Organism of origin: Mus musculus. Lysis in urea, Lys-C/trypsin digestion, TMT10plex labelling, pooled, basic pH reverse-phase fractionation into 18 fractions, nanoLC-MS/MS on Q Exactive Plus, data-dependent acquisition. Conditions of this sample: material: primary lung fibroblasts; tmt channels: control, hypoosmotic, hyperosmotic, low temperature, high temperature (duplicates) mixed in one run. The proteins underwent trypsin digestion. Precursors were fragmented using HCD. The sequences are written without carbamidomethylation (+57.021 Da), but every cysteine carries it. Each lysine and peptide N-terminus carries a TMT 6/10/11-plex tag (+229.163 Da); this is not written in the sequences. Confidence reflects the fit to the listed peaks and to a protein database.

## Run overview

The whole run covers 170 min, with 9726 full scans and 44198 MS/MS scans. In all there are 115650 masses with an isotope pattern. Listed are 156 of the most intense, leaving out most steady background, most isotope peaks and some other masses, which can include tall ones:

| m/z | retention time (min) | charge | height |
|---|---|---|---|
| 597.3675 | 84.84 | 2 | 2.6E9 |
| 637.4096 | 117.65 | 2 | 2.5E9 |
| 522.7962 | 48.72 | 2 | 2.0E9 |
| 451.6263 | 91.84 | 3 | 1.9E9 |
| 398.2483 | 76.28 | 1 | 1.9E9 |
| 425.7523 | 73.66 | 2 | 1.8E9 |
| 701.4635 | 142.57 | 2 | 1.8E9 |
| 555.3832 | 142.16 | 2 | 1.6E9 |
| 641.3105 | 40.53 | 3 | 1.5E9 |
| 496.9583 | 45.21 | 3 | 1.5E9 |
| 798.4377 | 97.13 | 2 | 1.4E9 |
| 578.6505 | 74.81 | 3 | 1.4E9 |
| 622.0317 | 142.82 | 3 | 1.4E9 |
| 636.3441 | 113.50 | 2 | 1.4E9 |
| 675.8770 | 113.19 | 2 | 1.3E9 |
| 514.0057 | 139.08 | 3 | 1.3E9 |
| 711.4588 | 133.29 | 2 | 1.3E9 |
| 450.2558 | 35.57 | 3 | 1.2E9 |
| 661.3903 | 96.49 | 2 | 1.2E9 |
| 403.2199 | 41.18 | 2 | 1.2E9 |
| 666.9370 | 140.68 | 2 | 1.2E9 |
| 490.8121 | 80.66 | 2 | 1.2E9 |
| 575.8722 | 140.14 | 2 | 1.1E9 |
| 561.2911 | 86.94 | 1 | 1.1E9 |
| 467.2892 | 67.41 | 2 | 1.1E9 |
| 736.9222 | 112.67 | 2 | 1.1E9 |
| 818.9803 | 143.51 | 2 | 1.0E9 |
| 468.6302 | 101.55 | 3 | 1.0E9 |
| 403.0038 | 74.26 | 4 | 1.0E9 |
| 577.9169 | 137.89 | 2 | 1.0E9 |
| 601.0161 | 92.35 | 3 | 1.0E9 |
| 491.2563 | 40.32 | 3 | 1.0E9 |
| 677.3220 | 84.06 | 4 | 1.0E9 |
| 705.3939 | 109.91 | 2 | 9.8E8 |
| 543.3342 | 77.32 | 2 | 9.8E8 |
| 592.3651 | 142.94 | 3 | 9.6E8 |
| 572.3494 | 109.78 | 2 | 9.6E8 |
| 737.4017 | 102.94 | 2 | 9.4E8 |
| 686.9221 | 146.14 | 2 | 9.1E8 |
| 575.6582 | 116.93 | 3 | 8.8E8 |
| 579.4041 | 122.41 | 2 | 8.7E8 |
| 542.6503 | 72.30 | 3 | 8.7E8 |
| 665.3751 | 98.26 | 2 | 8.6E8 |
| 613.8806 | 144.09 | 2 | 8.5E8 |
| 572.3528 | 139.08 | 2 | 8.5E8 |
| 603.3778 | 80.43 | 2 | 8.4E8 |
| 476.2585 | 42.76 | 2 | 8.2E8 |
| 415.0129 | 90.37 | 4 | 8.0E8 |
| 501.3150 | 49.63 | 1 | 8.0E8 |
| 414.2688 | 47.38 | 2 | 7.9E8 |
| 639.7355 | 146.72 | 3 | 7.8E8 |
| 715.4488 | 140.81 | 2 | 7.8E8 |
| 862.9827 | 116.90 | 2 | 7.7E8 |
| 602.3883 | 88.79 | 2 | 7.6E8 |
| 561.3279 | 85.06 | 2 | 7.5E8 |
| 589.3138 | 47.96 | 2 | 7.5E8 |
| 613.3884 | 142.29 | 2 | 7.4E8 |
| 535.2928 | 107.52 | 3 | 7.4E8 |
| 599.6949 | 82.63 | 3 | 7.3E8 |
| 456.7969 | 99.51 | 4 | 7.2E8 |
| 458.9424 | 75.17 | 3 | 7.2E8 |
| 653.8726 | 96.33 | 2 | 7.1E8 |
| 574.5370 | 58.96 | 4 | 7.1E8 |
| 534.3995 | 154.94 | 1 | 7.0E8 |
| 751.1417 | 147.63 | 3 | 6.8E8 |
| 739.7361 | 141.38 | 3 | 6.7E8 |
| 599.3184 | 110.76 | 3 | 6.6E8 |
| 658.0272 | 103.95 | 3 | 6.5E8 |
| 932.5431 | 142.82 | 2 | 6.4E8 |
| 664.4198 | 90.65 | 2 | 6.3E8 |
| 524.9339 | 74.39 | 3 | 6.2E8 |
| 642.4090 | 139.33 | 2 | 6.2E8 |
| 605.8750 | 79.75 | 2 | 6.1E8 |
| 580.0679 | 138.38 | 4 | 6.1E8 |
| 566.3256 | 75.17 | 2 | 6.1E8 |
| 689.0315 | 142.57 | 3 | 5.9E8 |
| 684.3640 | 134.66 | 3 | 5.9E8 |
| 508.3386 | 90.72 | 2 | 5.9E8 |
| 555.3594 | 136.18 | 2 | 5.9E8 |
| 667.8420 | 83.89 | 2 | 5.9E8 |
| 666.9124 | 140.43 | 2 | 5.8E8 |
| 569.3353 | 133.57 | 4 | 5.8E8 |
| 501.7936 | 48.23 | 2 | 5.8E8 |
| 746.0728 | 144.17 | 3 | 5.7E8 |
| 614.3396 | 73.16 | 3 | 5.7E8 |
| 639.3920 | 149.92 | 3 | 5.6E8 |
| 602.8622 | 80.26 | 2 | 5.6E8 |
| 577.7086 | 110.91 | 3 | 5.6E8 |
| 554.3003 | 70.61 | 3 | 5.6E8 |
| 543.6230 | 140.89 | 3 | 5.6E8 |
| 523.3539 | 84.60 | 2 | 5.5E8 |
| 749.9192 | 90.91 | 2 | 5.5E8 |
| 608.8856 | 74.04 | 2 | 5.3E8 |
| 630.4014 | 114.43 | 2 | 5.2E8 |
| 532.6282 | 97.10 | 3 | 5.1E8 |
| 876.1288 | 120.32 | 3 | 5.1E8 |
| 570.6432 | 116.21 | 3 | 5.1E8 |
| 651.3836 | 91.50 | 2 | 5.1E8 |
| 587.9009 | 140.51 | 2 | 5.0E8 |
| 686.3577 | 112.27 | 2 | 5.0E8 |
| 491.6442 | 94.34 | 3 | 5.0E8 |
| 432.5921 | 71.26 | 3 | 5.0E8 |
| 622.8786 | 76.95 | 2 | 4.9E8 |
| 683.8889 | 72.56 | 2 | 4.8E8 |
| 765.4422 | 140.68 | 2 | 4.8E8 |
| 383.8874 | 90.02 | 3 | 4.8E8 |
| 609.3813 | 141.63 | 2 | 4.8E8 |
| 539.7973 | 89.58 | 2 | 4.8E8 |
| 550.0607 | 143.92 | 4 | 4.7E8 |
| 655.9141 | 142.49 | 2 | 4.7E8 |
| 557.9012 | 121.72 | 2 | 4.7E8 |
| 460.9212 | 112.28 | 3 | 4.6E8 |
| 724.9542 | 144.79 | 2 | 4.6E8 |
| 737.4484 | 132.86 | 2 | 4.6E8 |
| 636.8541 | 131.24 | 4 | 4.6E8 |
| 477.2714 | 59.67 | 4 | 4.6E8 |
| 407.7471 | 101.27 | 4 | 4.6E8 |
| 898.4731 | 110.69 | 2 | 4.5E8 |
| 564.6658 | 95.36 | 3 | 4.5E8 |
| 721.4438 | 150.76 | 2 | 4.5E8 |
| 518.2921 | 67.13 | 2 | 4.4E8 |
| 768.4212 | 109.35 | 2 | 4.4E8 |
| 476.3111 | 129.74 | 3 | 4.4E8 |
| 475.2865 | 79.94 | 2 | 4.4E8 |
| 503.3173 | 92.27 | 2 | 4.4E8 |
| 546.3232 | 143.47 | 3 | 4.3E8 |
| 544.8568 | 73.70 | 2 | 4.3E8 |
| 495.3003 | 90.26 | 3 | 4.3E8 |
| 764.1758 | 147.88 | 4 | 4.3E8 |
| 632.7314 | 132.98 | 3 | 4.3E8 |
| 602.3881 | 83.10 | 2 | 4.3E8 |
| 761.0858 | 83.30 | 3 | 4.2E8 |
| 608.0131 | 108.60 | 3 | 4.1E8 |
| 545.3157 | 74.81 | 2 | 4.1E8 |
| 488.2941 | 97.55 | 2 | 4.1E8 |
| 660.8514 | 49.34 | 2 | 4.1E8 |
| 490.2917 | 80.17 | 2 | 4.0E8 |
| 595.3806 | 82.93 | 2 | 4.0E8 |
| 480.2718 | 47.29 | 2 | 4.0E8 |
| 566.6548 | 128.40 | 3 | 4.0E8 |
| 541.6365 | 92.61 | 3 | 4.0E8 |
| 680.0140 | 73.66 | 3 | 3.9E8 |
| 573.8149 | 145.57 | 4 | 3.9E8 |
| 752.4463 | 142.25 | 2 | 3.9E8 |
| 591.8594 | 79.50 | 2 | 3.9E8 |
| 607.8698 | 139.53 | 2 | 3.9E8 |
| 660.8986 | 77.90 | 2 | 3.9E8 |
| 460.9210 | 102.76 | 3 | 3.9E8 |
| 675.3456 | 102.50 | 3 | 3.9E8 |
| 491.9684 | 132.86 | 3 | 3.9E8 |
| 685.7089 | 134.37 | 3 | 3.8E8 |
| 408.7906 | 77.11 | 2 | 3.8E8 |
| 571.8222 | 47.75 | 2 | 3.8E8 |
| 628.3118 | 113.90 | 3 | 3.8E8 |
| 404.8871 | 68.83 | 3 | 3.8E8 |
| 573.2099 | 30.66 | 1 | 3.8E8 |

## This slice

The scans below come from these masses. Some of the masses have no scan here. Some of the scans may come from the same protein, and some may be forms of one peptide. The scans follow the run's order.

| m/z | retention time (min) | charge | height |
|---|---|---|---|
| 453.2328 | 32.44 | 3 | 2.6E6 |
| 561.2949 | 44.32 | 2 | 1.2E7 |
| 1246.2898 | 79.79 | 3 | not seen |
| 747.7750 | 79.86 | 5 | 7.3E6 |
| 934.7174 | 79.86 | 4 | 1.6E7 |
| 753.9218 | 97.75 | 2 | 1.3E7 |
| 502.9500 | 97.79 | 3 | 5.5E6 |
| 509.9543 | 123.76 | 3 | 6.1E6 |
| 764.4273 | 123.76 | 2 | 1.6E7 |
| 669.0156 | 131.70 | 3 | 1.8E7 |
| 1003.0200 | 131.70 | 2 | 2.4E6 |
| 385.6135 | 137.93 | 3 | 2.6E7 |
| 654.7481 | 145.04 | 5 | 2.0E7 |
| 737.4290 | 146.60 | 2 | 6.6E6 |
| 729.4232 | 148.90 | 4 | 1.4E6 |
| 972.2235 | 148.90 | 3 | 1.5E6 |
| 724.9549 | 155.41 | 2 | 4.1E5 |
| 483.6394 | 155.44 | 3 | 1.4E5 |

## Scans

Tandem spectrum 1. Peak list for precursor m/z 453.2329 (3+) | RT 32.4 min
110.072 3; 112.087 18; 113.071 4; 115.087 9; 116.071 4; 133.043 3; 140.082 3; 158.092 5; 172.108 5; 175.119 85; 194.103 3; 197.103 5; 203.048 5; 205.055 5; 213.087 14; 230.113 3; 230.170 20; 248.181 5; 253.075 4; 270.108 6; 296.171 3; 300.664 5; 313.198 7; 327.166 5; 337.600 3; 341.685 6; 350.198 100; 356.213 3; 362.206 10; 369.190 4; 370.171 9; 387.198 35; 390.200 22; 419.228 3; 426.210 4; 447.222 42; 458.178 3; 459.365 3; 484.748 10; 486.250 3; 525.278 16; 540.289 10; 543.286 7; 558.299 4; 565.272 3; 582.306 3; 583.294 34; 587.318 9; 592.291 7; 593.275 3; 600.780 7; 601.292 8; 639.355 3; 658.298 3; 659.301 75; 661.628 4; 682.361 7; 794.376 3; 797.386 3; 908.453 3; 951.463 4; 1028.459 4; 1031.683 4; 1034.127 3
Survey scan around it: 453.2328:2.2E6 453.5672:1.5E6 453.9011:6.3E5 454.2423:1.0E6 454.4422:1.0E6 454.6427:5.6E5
Fragment annotation: 175.119 = y_1 +R; 387.198 = y_3 +PD; 194.103 = y_3^2+; 300.664 = y_5^2+ +GR; 350.198 = y_6^2+ +V; 484.748 = y_9^2+ +GPD; 390.200 = b_1 +C; 447.222 = b_2 +G; 659.301 = b_4 +PD; 486.250 = b_7^2+ +VGR; 592.291 = b_9^2+ +PD; 158.092 = y_1-NH3; 369.190 = y_3-H2O; 370.171 = y_3-NH3; 582.306 = y_5-H2O; 583.294 = y_5-NH3; 682.361 = y_6-NH3; 341.685 = y_6-NH3^2+; 951.463 = y_9-NH3; 797.386 = b_6-H2O; 362.206 = a_1; 419.228 = a_2; 213.087 = int(PD); 270.108 = int(GPD); 313.198 = int(VGR); 426.210 = int(GRPD); 525.278 = int(PDVGR); 112.087 = imm R-NH3; 133.043 = imm C(cam); 230.170 = tag ion
Proposed sequence: CGPDVGRPDR, probability 99%
Protein: Transgelin (Tagln, P37804)

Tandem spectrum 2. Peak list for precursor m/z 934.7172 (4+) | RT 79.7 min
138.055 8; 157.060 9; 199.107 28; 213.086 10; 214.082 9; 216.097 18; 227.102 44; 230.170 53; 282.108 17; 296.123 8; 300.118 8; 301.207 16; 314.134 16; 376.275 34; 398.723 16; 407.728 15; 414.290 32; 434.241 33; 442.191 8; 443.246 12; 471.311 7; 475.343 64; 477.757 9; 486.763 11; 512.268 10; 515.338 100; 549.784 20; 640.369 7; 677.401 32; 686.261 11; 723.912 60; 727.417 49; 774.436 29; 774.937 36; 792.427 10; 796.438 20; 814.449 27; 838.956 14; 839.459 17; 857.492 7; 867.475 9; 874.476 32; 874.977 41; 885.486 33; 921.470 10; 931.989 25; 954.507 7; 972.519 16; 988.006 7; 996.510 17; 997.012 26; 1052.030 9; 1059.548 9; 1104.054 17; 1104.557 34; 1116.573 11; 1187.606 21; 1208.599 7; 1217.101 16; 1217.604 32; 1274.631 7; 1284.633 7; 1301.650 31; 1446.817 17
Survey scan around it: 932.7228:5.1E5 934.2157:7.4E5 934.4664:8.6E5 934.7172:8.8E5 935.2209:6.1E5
Fragment annotation: 376.275 = y_1 +K; 475.343 = y_2 +V; 677.401 = y_4 +SD; 792.427 = y_5 +D; 921.470 = y_6 +E; 1446.817 = y_9 +PAK; 723.912 = y_9^2+; 774.436 = y_10^2+ +T; 838.956 = y_11^2+ +E; 874.476 = y_12^2+ +A; 931.989 = y_13^2+ +D; 996.510 = y_14^2+ +E; 1104.054 = y_16^2+ +SQ; 1217.101 = y_18^2+ +PE; 301.207 = b_1 +A; 414.290 = b_2 +L; 515.338 = b_3 +T; 727.417 = b_5 +PD; 814.449 = b_6 +S; 885.486 = b_7 +A; 972.519 = b_8 +S; 1059.548 = b_9 +S; 1116.573 = b_10 +G; 1187.606 = b_11 +A; 1301.650 = b_12 +N; 1052.030 = y_15-NH3^2+; 1208.599 = y_18-NH3^2+; 796.438 = b_6-H2O; 867.475 = b_7-H2O; 954.507 = b_8-H2O; 1284.633 = b_12-NH3; 857.492 = a_7; 199.107 = int(TP); 213.086 = int(PD); 216.097 = int(SQ); 227.102 = int(PE); 282.108 = int(PDS-H2O); 296.123 = int(TPD-H2O); 300.118 = int(PDS); 314.134 = int(TPD); 442.191 = int(PESQ); 686.261 = int(PESQED); 230.170 = tag ion; 774.937 = y_10^2+ iso1; 839.459 = y_11^2+ iso1; 874.977 = y_12^2+ iso1; 997.012 = y_14^2+ iso1; 1104.557 = y_16^2+ iso1; 1217.604 = y_18^2+ iso1
Proposed sequence: ALTPDSASSGANPESQEDAETPAKEDSDVK at M+2, probability 98%
Protein: Pleckstrin homology domain-containing family O member 2 (Plekho2, Q8K124)

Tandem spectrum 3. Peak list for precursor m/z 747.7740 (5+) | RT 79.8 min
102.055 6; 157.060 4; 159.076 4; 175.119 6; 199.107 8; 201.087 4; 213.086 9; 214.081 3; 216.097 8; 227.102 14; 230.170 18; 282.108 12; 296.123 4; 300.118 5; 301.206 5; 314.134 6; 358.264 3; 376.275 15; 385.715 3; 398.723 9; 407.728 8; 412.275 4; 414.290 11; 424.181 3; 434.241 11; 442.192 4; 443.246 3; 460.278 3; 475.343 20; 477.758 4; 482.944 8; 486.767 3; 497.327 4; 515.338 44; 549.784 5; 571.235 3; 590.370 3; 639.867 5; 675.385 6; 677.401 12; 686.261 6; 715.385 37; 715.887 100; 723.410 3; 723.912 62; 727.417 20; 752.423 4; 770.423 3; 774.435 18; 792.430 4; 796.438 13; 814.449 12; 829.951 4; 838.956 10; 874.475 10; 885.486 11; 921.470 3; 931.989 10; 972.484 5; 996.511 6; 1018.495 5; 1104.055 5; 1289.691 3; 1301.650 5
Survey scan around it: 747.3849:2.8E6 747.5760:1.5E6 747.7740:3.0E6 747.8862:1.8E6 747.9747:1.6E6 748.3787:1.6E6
Fragment annotation: 376.275 = y_1 +K; 475.343 = y_2 +V; 590.370 = y_3 +D; 677.401 = y_4 +S; 792.430 = y_5 +D; 921.470 = y_6 +E; 639.867 = y_7^2+ +K; 675.385 = y_8^2+ +A; 723.912 = y_9^2+ +P; 482.944 = y_9^3+; 774.435 = y_10^2+ +T; 838.956 = y_11^2+ +E; 874.475 = y_12^2+ +A; 931.989 = y_13^2+ +D; 996.511 = y_14^2+ +E; 1104.055 = y_16^2+ +SQ; 301.206 = b_1 +A; 414.290 = b_2 +L; 515.338 = b_3 +T; 727.417 = b_5 +PD; 814.449 = b_6 +S; 885.486 = b_7 +A; 1301.650 = b_12; 358.264 = y_1-H2O; 829.951 = y_11-H2O^2+; 497.327 = b_3-H2O; 796.438 = b_6-H2O; 159.076 = int(SA); 199.107 = int(TP); 201.087 = int(AE); 213.086 = int(PD); 216.097 = int(SQ); 227.102 = int(PE); 282.108 = int(PDS-H2O); 296.123 = int(TPD-H2O); 300.118 = int(PDS); 314.134 = int(TPD); 442.192 = int(PESQ); 571.235 = int(PESQE); 686.261 = int(PESQED); 770.423 = int(PAKED); 102.055 = imm E; 230.170 = tag ion
Proposed sequence: ALTPDSASSGANPESQEDAETPAKEDSDVK at M+1, probability 98%
Protein: Pleckstrin homology domain-containing family O member 2 (Plekho2, Q8K124)

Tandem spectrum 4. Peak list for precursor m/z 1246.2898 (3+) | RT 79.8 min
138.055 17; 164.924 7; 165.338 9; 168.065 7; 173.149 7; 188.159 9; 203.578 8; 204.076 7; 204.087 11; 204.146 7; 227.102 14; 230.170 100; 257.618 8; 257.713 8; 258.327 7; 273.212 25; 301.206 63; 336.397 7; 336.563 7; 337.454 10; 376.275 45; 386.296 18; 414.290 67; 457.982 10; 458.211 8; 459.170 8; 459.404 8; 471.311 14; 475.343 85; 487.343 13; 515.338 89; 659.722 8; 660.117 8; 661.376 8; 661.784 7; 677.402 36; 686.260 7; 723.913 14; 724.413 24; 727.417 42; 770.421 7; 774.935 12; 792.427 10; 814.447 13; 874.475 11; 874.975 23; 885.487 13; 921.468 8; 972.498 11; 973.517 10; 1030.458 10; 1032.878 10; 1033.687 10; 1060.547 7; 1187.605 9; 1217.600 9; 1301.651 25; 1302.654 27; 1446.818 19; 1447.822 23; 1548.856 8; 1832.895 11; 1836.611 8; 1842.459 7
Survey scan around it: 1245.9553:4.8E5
Fragment annotation: 376.275 = y_1 +K; 475.343 = y_2 +V; 677.402 = y_4 +SD; 792.427 = y_5 +D; 921.468 = y_6 +E; 1446.818 = y_9 +PAK; 723.913 = y_9^2+; 874.475 = y_12^2+ +AET; 1060.547 = y_15^2+ +QED; 301.206 = b_1 +A; 414.290 = b_2 +L; 515.338 = b_3 +T; 727.417 = b_5 +PD; 814.447 = b_6 +S; 885.487 = b_7 +A; 1187.605 = b_11; 1301.651 = b_12 +N; 273.212 = a_1; 386.296 = a_2; 487.343 = a_3; 227.102 = int(PE); 686.260 = int(PESQED); 770.421 = int(PAKED); 230.170 = tag ion; 724.413 = y_9^2+ iso1; 874.975 = y_12^2+ iso1; 1302.654 = b_12 iso1; 1447.822 = y_9 iso1
Proposed sequence: ALTPDSASSGANPESQEDAETPAKEDSDVK at M+3, probability 95%
Protein: Pleckstrin homology domain-containing family O member 2 (Plekho2, Q8K124)

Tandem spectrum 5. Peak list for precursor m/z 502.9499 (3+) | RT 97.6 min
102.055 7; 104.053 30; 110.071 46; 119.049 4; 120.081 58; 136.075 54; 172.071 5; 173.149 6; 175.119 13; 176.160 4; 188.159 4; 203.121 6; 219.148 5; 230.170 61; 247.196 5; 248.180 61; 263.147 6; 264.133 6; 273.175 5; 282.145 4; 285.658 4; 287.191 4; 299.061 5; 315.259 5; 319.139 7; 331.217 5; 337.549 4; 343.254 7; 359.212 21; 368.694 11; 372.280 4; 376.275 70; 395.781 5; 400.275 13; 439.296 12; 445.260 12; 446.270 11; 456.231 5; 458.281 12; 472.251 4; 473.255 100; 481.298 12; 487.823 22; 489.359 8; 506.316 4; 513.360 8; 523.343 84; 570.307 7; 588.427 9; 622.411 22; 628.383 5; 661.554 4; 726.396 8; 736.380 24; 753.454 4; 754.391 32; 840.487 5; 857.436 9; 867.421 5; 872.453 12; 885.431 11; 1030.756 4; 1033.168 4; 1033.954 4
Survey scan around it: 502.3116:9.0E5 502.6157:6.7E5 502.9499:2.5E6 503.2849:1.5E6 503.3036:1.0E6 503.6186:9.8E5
Fragment annotation: 376.275 = y_1 +K; 523.343 = y_2 +F; 622.411 = y_3 +V; 753.454 = y_4 +M; 840.487 = y_5 +S; 359.212 = b_1 +E; 473.255 = b_2 +N; 570.307 = b_3 +P; 754.391 = b_5 +PS; 885.431 = b_6 +M; 506.316 = y_2-NH3; 456.231 = b_2-NH3; 736.380 = b_5-H2O; 867.421 = b_6-H2O; 331.217 = a_1; 445.260 = a_2; 726.396 = a_5; 857.436 = a_6; 264.133 = int(PPS-H2O); 282.145 = int(PPS); 102.055 = imm E; 104.053 = imm M; 120.081 = imm F; 230.170 = tag ion
Proposed sequence: ENPPSMVFK, probability 99%
Protein: Transgelin (Tagln, P37804)

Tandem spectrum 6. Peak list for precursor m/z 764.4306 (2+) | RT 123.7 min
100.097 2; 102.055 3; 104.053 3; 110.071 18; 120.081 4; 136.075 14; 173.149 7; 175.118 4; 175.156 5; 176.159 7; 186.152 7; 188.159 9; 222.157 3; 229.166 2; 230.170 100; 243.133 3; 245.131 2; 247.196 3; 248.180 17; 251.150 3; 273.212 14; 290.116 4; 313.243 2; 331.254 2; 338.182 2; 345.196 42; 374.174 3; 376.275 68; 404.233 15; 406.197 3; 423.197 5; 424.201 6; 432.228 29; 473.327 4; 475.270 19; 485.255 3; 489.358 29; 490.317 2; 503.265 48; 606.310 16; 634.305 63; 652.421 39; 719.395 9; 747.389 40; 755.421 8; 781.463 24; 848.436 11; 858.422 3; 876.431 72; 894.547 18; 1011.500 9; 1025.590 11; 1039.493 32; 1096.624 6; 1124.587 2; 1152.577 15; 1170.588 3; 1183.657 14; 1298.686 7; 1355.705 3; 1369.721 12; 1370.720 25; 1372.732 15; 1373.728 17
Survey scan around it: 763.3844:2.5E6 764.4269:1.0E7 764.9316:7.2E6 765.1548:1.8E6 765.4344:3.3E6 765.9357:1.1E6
Fragment annotation: 376.275 = y_1 +K; 489.358 = y_2 +L; 652.421 = y_3 +Y; 781.463 = y_4 +E; 894.547 = y_5 +L; 1025.590 = y_6 +M; 1096.624 = y_7 +A; 1183.657 = y_8 +S; 345.196 = b_1 +D; 432.228 = b_2 +S; 503.265 = b_3 +A; 634.305 = b_4 +M; 747.389 = b_5 +L; 876.431 = b_6 +E; 1039.493 = b_7 +Y; 1152.577 = b_8 +L; 485.255 = b_3-H2O; 858.422 = b_6-H2O; 404.233 = a_2; 475.270 = a_3; 606.310 = a_4; 719.395 = a_5; 848.436 = a_6; 1011.500 = a_7; 1124.587 = a_8; 755.421 = precursor-H2O^2+; 243.133 = int(LE); 245.131 = int(ML); 290.116 = int(SAM); 374.174 = int(MLE); 406.197 = int(LEY); 102.055 = imm E; 104.053 = imm M; 136.075 = imm Y; 230.170 = tag ion
Proposed sequence: DSAMLEYLK, probability 99%
Protein: Ezrin (Ezr, P26040)

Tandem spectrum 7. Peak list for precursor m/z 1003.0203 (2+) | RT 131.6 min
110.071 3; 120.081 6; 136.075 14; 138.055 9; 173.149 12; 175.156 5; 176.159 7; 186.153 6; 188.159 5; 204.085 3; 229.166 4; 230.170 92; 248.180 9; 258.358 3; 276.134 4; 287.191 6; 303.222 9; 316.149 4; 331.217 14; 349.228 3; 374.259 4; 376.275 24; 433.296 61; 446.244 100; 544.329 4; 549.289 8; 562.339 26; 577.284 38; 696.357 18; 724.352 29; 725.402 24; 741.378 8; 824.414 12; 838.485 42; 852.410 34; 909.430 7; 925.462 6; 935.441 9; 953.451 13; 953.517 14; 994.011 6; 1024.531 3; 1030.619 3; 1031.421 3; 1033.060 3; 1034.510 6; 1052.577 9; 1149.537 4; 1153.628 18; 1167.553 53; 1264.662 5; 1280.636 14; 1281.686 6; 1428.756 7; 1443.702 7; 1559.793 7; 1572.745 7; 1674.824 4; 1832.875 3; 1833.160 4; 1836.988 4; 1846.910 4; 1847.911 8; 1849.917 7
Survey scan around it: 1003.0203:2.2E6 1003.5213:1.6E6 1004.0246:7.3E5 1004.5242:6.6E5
Fragment annotation: 376.275 = y_1 +K; 433.296 = y_2 +G; 562.339 = y_3 +E; 725.402 = y_4 +Y; 838.485 = y_5 +L; 953.517 = y_6 +D; 1052.577 = y_7 +V; 1153.628 = y_8 +T; 1281.686 = y_9 +Q; 1428.756 = y_10 +F; 1559.793 = y_11 +M; 1674.824 = y_12 +D; 331.217 = b_1 +T; 446.244 = b_2 +D; 577.284 = b_3 +M; 724.352 = b_4 +F; 852.410 = b_5 +Q; 953.451 = b_6 +T; 1167.553 = b_8 +VD; 1280.636 = b_9 +L; 1443.702 = b_10 +Y; 1572.745 = b_11 +E; 544.329 = y_3-H2O; 1264.662 = y_9-NH3; 935.441 = b_6-H2O; 1034.510 = b_7-H2O; 1149.537 = b_8-H2O; 303.222 = a_1; 549.289 = a_3; 696.357 = a_4; 824.414 = a_5; 925.462 = a_6; 994.011 = precursor-H2O^2+; 276.134 = int(FQ); 316.149 = int(TVD); 120.081 = imm F; 136.075 = imm Y; 230.170 = tag ion
Proposed sequence: TDMFQTVDLYEGK, probability 99%
Protein: Transgelin (Tagln, P37804)

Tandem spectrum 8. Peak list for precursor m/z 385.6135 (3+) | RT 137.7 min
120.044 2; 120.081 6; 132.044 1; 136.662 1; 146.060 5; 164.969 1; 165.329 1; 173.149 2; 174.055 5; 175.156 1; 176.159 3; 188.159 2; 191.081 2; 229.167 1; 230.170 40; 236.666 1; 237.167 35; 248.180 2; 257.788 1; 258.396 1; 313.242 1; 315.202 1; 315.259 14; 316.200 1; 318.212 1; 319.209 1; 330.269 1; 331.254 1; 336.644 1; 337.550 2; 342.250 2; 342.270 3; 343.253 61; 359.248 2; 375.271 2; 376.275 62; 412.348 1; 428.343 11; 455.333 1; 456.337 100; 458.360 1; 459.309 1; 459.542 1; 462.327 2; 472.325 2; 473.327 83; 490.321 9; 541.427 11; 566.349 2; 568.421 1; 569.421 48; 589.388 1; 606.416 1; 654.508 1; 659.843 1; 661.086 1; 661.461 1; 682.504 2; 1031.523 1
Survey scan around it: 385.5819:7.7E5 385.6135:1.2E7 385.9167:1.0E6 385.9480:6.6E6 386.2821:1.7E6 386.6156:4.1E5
Fragment annotation: -
Proposed sequence: no peptide assigned

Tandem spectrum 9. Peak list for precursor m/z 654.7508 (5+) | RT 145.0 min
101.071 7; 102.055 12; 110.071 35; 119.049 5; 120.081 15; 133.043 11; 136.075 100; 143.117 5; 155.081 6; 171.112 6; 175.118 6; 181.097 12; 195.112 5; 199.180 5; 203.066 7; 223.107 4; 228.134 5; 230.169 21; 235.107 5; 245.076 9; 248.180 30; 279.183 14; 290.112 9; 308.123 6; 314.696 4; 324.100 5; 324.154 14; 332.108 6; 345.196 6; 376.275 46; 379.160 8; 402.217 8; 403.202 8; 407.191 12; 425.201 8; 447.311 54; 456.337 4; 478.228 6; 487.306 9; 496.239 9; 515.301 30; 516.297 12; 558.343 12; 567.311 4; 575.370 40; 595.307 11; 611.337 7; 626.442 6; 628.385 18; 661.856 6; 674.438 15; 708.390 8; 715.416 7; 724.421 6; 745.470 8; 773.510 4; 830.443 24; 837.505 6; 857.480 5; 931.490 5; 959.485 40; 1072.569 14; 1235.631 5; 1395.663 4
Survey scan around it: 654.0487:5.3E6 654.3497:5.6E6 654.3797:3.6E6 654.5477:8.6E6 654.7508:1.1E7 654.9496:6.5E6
Fragment annotation: 376.275 = y_1 +K; 447.311 = y_2 +A; 575.370 = y_3 +Q; 674.438 = y_4 +V; 745.470 = y_5 +A; 345.196 = b_1 +D; 402.217 = b_2 +G; 515.301 = b_3 +I; 628.385 = b_4 +L; 715.416 = b_5 +S; 830.443 = b_6 +D; 959.485 = b_7 +E; 1072.569 = b_8 +I; 1235.631 = b_9 +Y; 1395.663 = b_10 +C; 558.343 = y_3-NH3; 487.306 = a_3; 931.490 = a_7; 143.117 = int(GI-CO); 171.112 = int(GI); 195.112 = int(PP); 203.066 = int(SD); 228.134 = int(VQ); 235.107 = int(YA); 245.076 = int(DE); 290.112 = int(GSY-H2O); 308.123 = int(GSY); 324.100 = int(YC); 324.154 = int(PPE); 332.108 = int(SDE); 379.160 = int(GSYA); 425.201 = int(PPET); 496.239 = int(PPETA); 595.307 = int(PPETAV); 611.337 = int(PETAVL); 101.071 = imm Q; 102.055 = imm E; 133.043 = imm C(cam); 136.075 = imm Y; 230.169 = tag ion
Proposed sequence: DGILSDEIYCPPETAVLLGSYAVQAK at M+2, probability 99%
Protein: Ezrin (Ezr, P26040)

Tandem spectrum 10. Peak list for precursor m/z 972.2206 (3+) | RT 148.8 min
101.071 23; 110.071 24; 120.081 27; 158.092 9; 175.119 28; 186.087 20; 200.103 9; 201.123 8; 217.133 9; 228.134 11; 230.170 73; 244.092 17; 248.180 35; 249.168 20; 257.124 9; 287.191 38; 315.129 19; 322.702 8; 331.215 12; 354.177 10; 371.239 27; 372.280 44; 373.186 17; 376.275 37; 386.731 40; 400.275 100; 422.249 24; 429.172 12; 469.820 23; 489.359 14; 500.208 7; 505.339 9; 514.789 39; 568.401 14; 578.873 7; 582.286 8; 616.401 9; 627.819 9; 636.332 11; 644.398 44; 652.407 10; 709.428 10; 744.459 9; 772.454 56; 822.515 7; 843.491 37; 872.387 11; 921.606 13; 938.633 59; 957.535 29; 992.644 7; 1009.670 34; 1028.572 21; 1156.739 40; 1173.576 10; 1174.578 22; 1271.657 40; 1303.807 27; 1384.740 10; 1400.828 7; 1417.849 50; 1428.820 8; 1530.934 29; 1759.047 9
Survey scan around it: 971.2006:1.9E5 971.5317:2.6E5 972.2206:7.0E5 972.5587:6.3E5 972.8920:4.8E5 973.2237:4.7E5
Fragment annotation: 175.119 = y_1 +R; 371.239 = y_3 +PV; 938.633 = y_6 +PLK; 469.820 = y_6^2+; 1009.670 = y_7 +A; 505.339 = y_7^2+; 1156.739 = y_8 +F; 578.873 = y_8^2+; 1303.807 = y_9 +F; 652.407 = y_9^2+; 1417.849 = y_10 +N; 709.428 = y_10^2+; 1530.934 = y_11 +I; 822.515 = y_12^2+ +I; 1759.047 = y_13 +D; 287.191 = b_1 +G; 400.275 = b_2 +L; 644.398 = b_4 +PF; 772.454 = b_5 +Q; 843.491 = b_6 +A; 957.535 = b_7 +N; 1028.572 = b_8 +A; 1271.657 = b_10 +QD; 1384.740 = b_11 +I; 158.092 = y_1-NH3; 921.606 = y_6-NH3; 992.644 = y_7-NH3; 1400.828 = y_10-NH3; 372.280 = a_2; 616.401 = a_4; 744.459 = a_5; 186.087 = int(AN); 200.103 = int(QA); 228.134 = int(IN); 244.092 = int(QD); 257.124 = int(ANA); 315.129 = int(AQD); 373.186 = int(PFQ); 429.172 = int(NAQD); 568.401 = int(PLK); 101.071 = imm Q; 120.081 = imm F; 230.170 = tag ion
Proposed sequence: GLPFQANAQDIINFFAPLKPVR, probability 90%
Protein: G-rich sequence factor 1 (Grsf1, Q8C5Q4)

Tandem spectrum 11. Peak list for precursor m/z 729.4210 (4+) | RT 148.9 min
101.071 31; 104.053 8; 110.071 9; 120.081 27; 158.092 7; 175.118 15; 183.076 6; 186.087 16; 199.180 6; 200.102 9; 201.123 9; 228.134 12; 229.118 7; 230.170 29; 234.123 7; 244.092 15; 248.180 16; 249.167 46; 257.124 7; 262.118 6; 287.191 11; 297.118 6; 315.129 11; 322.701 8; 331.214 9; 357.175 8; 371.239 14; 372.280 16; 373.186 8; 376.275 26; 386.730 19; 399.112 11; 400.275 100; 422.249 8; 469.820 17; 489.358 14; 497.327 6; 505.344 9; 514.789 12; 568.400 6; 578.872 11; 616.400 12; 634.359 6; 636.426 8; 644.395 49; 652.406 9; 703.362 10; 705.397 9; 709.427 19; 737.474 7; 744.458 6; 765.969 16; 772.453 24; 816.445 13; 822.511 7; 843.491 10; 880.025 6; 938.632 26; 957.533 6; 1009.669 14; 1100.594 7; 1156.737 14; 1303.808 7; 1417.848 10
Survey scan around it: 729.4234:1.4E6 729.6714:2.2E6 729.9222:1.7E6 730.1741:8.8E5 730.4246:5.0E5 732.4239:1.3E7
The same neutral mass as scan 10, at another charge and at about the same time. The peaks in common include scan 10's y_7, y_8, y_8^2+, y_9, y_9^2+, y_10, y_10^2+ and y_12^2+.
Fragment annotation: 175.118 = y_1 +R; 371.239 = y_3 +PV; 938.632 = y_6 +PLK; 469.820 = y_6^2+; 1009.669 = y_7 +A; 1156.737 = y_8 +F; 578.872 = y_8^2+; 1303.808 = y_9 +F; 652.406 = y_9^2+; 1417.848 = y_10 +N; 709.427 = y_10^2+; 765.969 = y_11^2+ +I; 822.511 = y_12^2+ +I; 880.025 = y_13^2+ +D; 287.191 = b_1 +G; 400.275 = b_2 +L; 497.327 = b_3 +P; 644.395 = b_4 +F; 772.453 = b_5 +Q; 843.491 = b_6 +A; 957.533 = b_7 +N; 158.092 = y_1-NH3; 372.280 = a_2; 616.400 = a_4; 744.458 = a_5; 186.087 = int(AN); 200.102 = int(QA); 201.123 = int(DI-CO); 228.134 = int(IN); 229.118 = int(DI); 234.123 = int(NF-CO); 244.092 = int(QD); 257.124 = int(ANA); 262.118 = int(NF); 315.129 = int(AQD); 357.175 = int(QDI); 373.186 = int(PFQ); 568.400 = int(PLK); 101.071 = imm Q; 120.081 = imm F; 230.170 = tag ion
Proposed sequence: GLPFQANAQDIINFFAPLKPVR, probability 99%
Protein: G-rich sequence factor 1 (Grsf1, Q8C5Q4)

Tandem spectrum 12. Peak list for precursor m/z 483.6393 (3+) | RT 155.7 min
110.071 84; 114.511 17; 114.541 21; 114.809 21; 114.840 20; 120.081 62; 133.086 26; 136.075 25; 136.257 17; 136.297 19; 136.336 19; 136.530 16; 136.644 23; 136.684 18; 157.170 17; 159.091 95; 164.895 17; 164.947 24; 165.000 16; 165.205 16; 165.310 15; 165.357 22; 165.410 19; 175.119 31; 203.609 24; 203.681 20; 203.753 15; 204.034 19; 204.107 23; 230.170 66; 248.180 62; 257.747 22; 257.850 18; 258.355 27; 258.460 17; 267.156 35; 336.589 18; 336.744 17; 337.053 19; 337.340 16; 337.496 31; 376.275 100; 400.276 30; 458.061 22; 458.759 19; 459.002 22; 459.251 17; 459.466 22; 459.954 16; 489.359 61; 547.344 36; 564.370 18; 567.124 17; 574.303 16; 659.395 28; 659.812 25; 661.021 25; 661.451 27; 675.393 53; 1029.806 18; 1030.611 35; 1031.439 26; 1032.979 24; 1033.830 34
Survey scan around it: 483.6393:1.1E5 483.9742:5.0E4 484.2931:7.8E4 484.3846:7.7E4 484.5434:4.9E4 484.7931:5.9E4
Fragment annotation: 376.275 = y_1 +K; 489.359 = y_2 +L; 400.276 = b_2 +LG; 547.344 = b_3 +F; 120.081 = imm F; 159.091 = imm W; 230.170 = tag ion
Proposed sequence: LGFQVWLK, probability 95%
Protein: Transgelin (Tagln, P37804)

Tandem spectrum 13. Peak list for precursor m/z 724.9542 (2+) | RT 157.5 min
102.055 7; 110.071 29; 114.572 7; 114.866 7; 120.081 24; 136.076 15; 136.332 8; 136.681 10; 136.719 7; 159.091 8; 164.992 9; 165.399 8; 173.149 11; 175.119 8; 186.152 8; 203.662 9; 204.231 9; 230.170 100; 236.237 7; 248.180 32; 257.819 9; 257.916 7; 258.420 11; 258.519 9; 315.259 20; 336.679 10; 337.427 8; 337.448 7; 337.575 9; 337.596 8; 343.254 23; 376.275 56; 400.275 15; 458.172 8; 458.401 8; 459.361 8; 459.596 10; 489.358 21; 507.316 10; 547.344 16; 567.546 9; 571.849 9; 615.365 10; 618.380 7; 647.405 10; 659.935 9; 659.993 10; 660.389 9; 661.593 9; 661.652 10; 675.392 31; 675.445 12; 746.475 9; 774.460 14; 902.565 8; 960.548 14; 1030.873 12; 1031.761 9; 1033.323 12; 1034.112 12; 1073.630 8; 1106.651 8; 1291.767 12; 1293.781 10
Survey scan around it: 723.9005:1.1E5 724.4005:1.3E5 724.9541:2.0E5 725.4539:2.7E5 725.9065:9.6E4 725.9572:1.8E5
Same neutral mass as scan 12, in a different charge state, but 2 min later. The peaks in common include scan 12's b_2, b_3, y_1 and y_2.
Fragment annotation: 376.275 = y_1 +K; 489.358 = y_2 +L; 902.565 = y_5 +QVW; 1106.651 = y_7 +GF; 343.254 = b_1 +L; 400.275 = b_2 +G; 547.344 = b_3 +F; 960.548 = b_6 +QVW; 1073.630 = b_7 +L; 315.259 = a_1; 120.081 = imm F; 159.091 = imm W; 230.170 = tag ion
Proposed sequence: LGFQVWLK, probability 99%
Protein: Transgelin (Tagln, P37804)

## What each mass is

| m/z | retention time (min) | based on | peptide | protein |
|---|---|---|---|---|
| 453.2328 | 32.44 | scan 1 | CGPDVGRPDR | Tagln |
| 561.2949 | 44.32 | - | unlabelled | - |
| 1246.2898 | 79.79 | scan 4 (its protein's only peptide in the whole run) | ALTPDSASSGANPESQEDAETPAKEDSDVK at M+3 | Plekho2 (rests on one peptide) |
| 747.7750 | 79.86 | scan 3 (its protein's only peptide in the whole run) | ALTPDSASSGANPESQEDAETPAKEDSDVK at M+1 | Plekho2 (rests on one peptide) |
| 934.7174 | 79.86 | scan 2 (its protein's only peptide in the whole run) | ALTPDSASSGANPESQEDAETPAKEDSDVK at M+2 | Plekho2 (rests on one peptide) |
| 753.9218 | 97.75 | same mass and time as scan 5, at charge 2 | ENPPSMVFK | Tagln |
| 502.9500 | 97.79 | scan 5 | ENPPSMVFK | Tagln |
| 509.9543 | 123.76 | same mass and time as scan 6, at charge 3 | DSAMLEYLK | Ezr |
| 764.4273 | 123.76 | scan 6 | DSAMLEYLK | Ezr |
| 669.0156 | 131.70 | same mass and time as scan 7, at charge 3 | TDMFQTVDLYEGK | Tagln |
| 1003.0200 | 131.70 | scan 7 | TDMFQTVDLYEGK | Tagln |
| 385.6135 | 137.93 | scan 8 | unlabelled | - |
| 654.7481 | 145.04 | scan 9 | DGILSDEIYCPPETAVLLGSYAVQAK at M+2 | Ezr |
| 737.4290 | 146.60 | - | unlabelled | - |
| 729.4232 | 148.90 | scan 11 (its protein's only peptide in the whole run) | GLPFQANAQDIINFFAPLKPVR | Grsf1 (rests on one peptide) |
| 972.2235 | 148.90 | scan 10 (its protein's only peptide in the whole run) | GLPFQANAQDIINFFAPLKPVR | Grsf1 (rests on one peptide) |
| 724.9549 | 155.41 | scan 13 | LGFQVWLK | Tagln |
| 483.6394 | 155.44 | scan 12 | LGFQVWLK | Tagln |

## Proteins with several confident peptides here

- Scans 1, 5, 7, 12 and 13: 4 peptides of Transgelin (Tagln, P37804). These scans cover residues 38-47, 50-57, 81-89 and 109-121 of its 201 residues.
- Scans 6 and 9: 2 peptides of Ezrin (Ezr, P26040). These scans cover residues 108-133 and 185-193 of its 586 residues.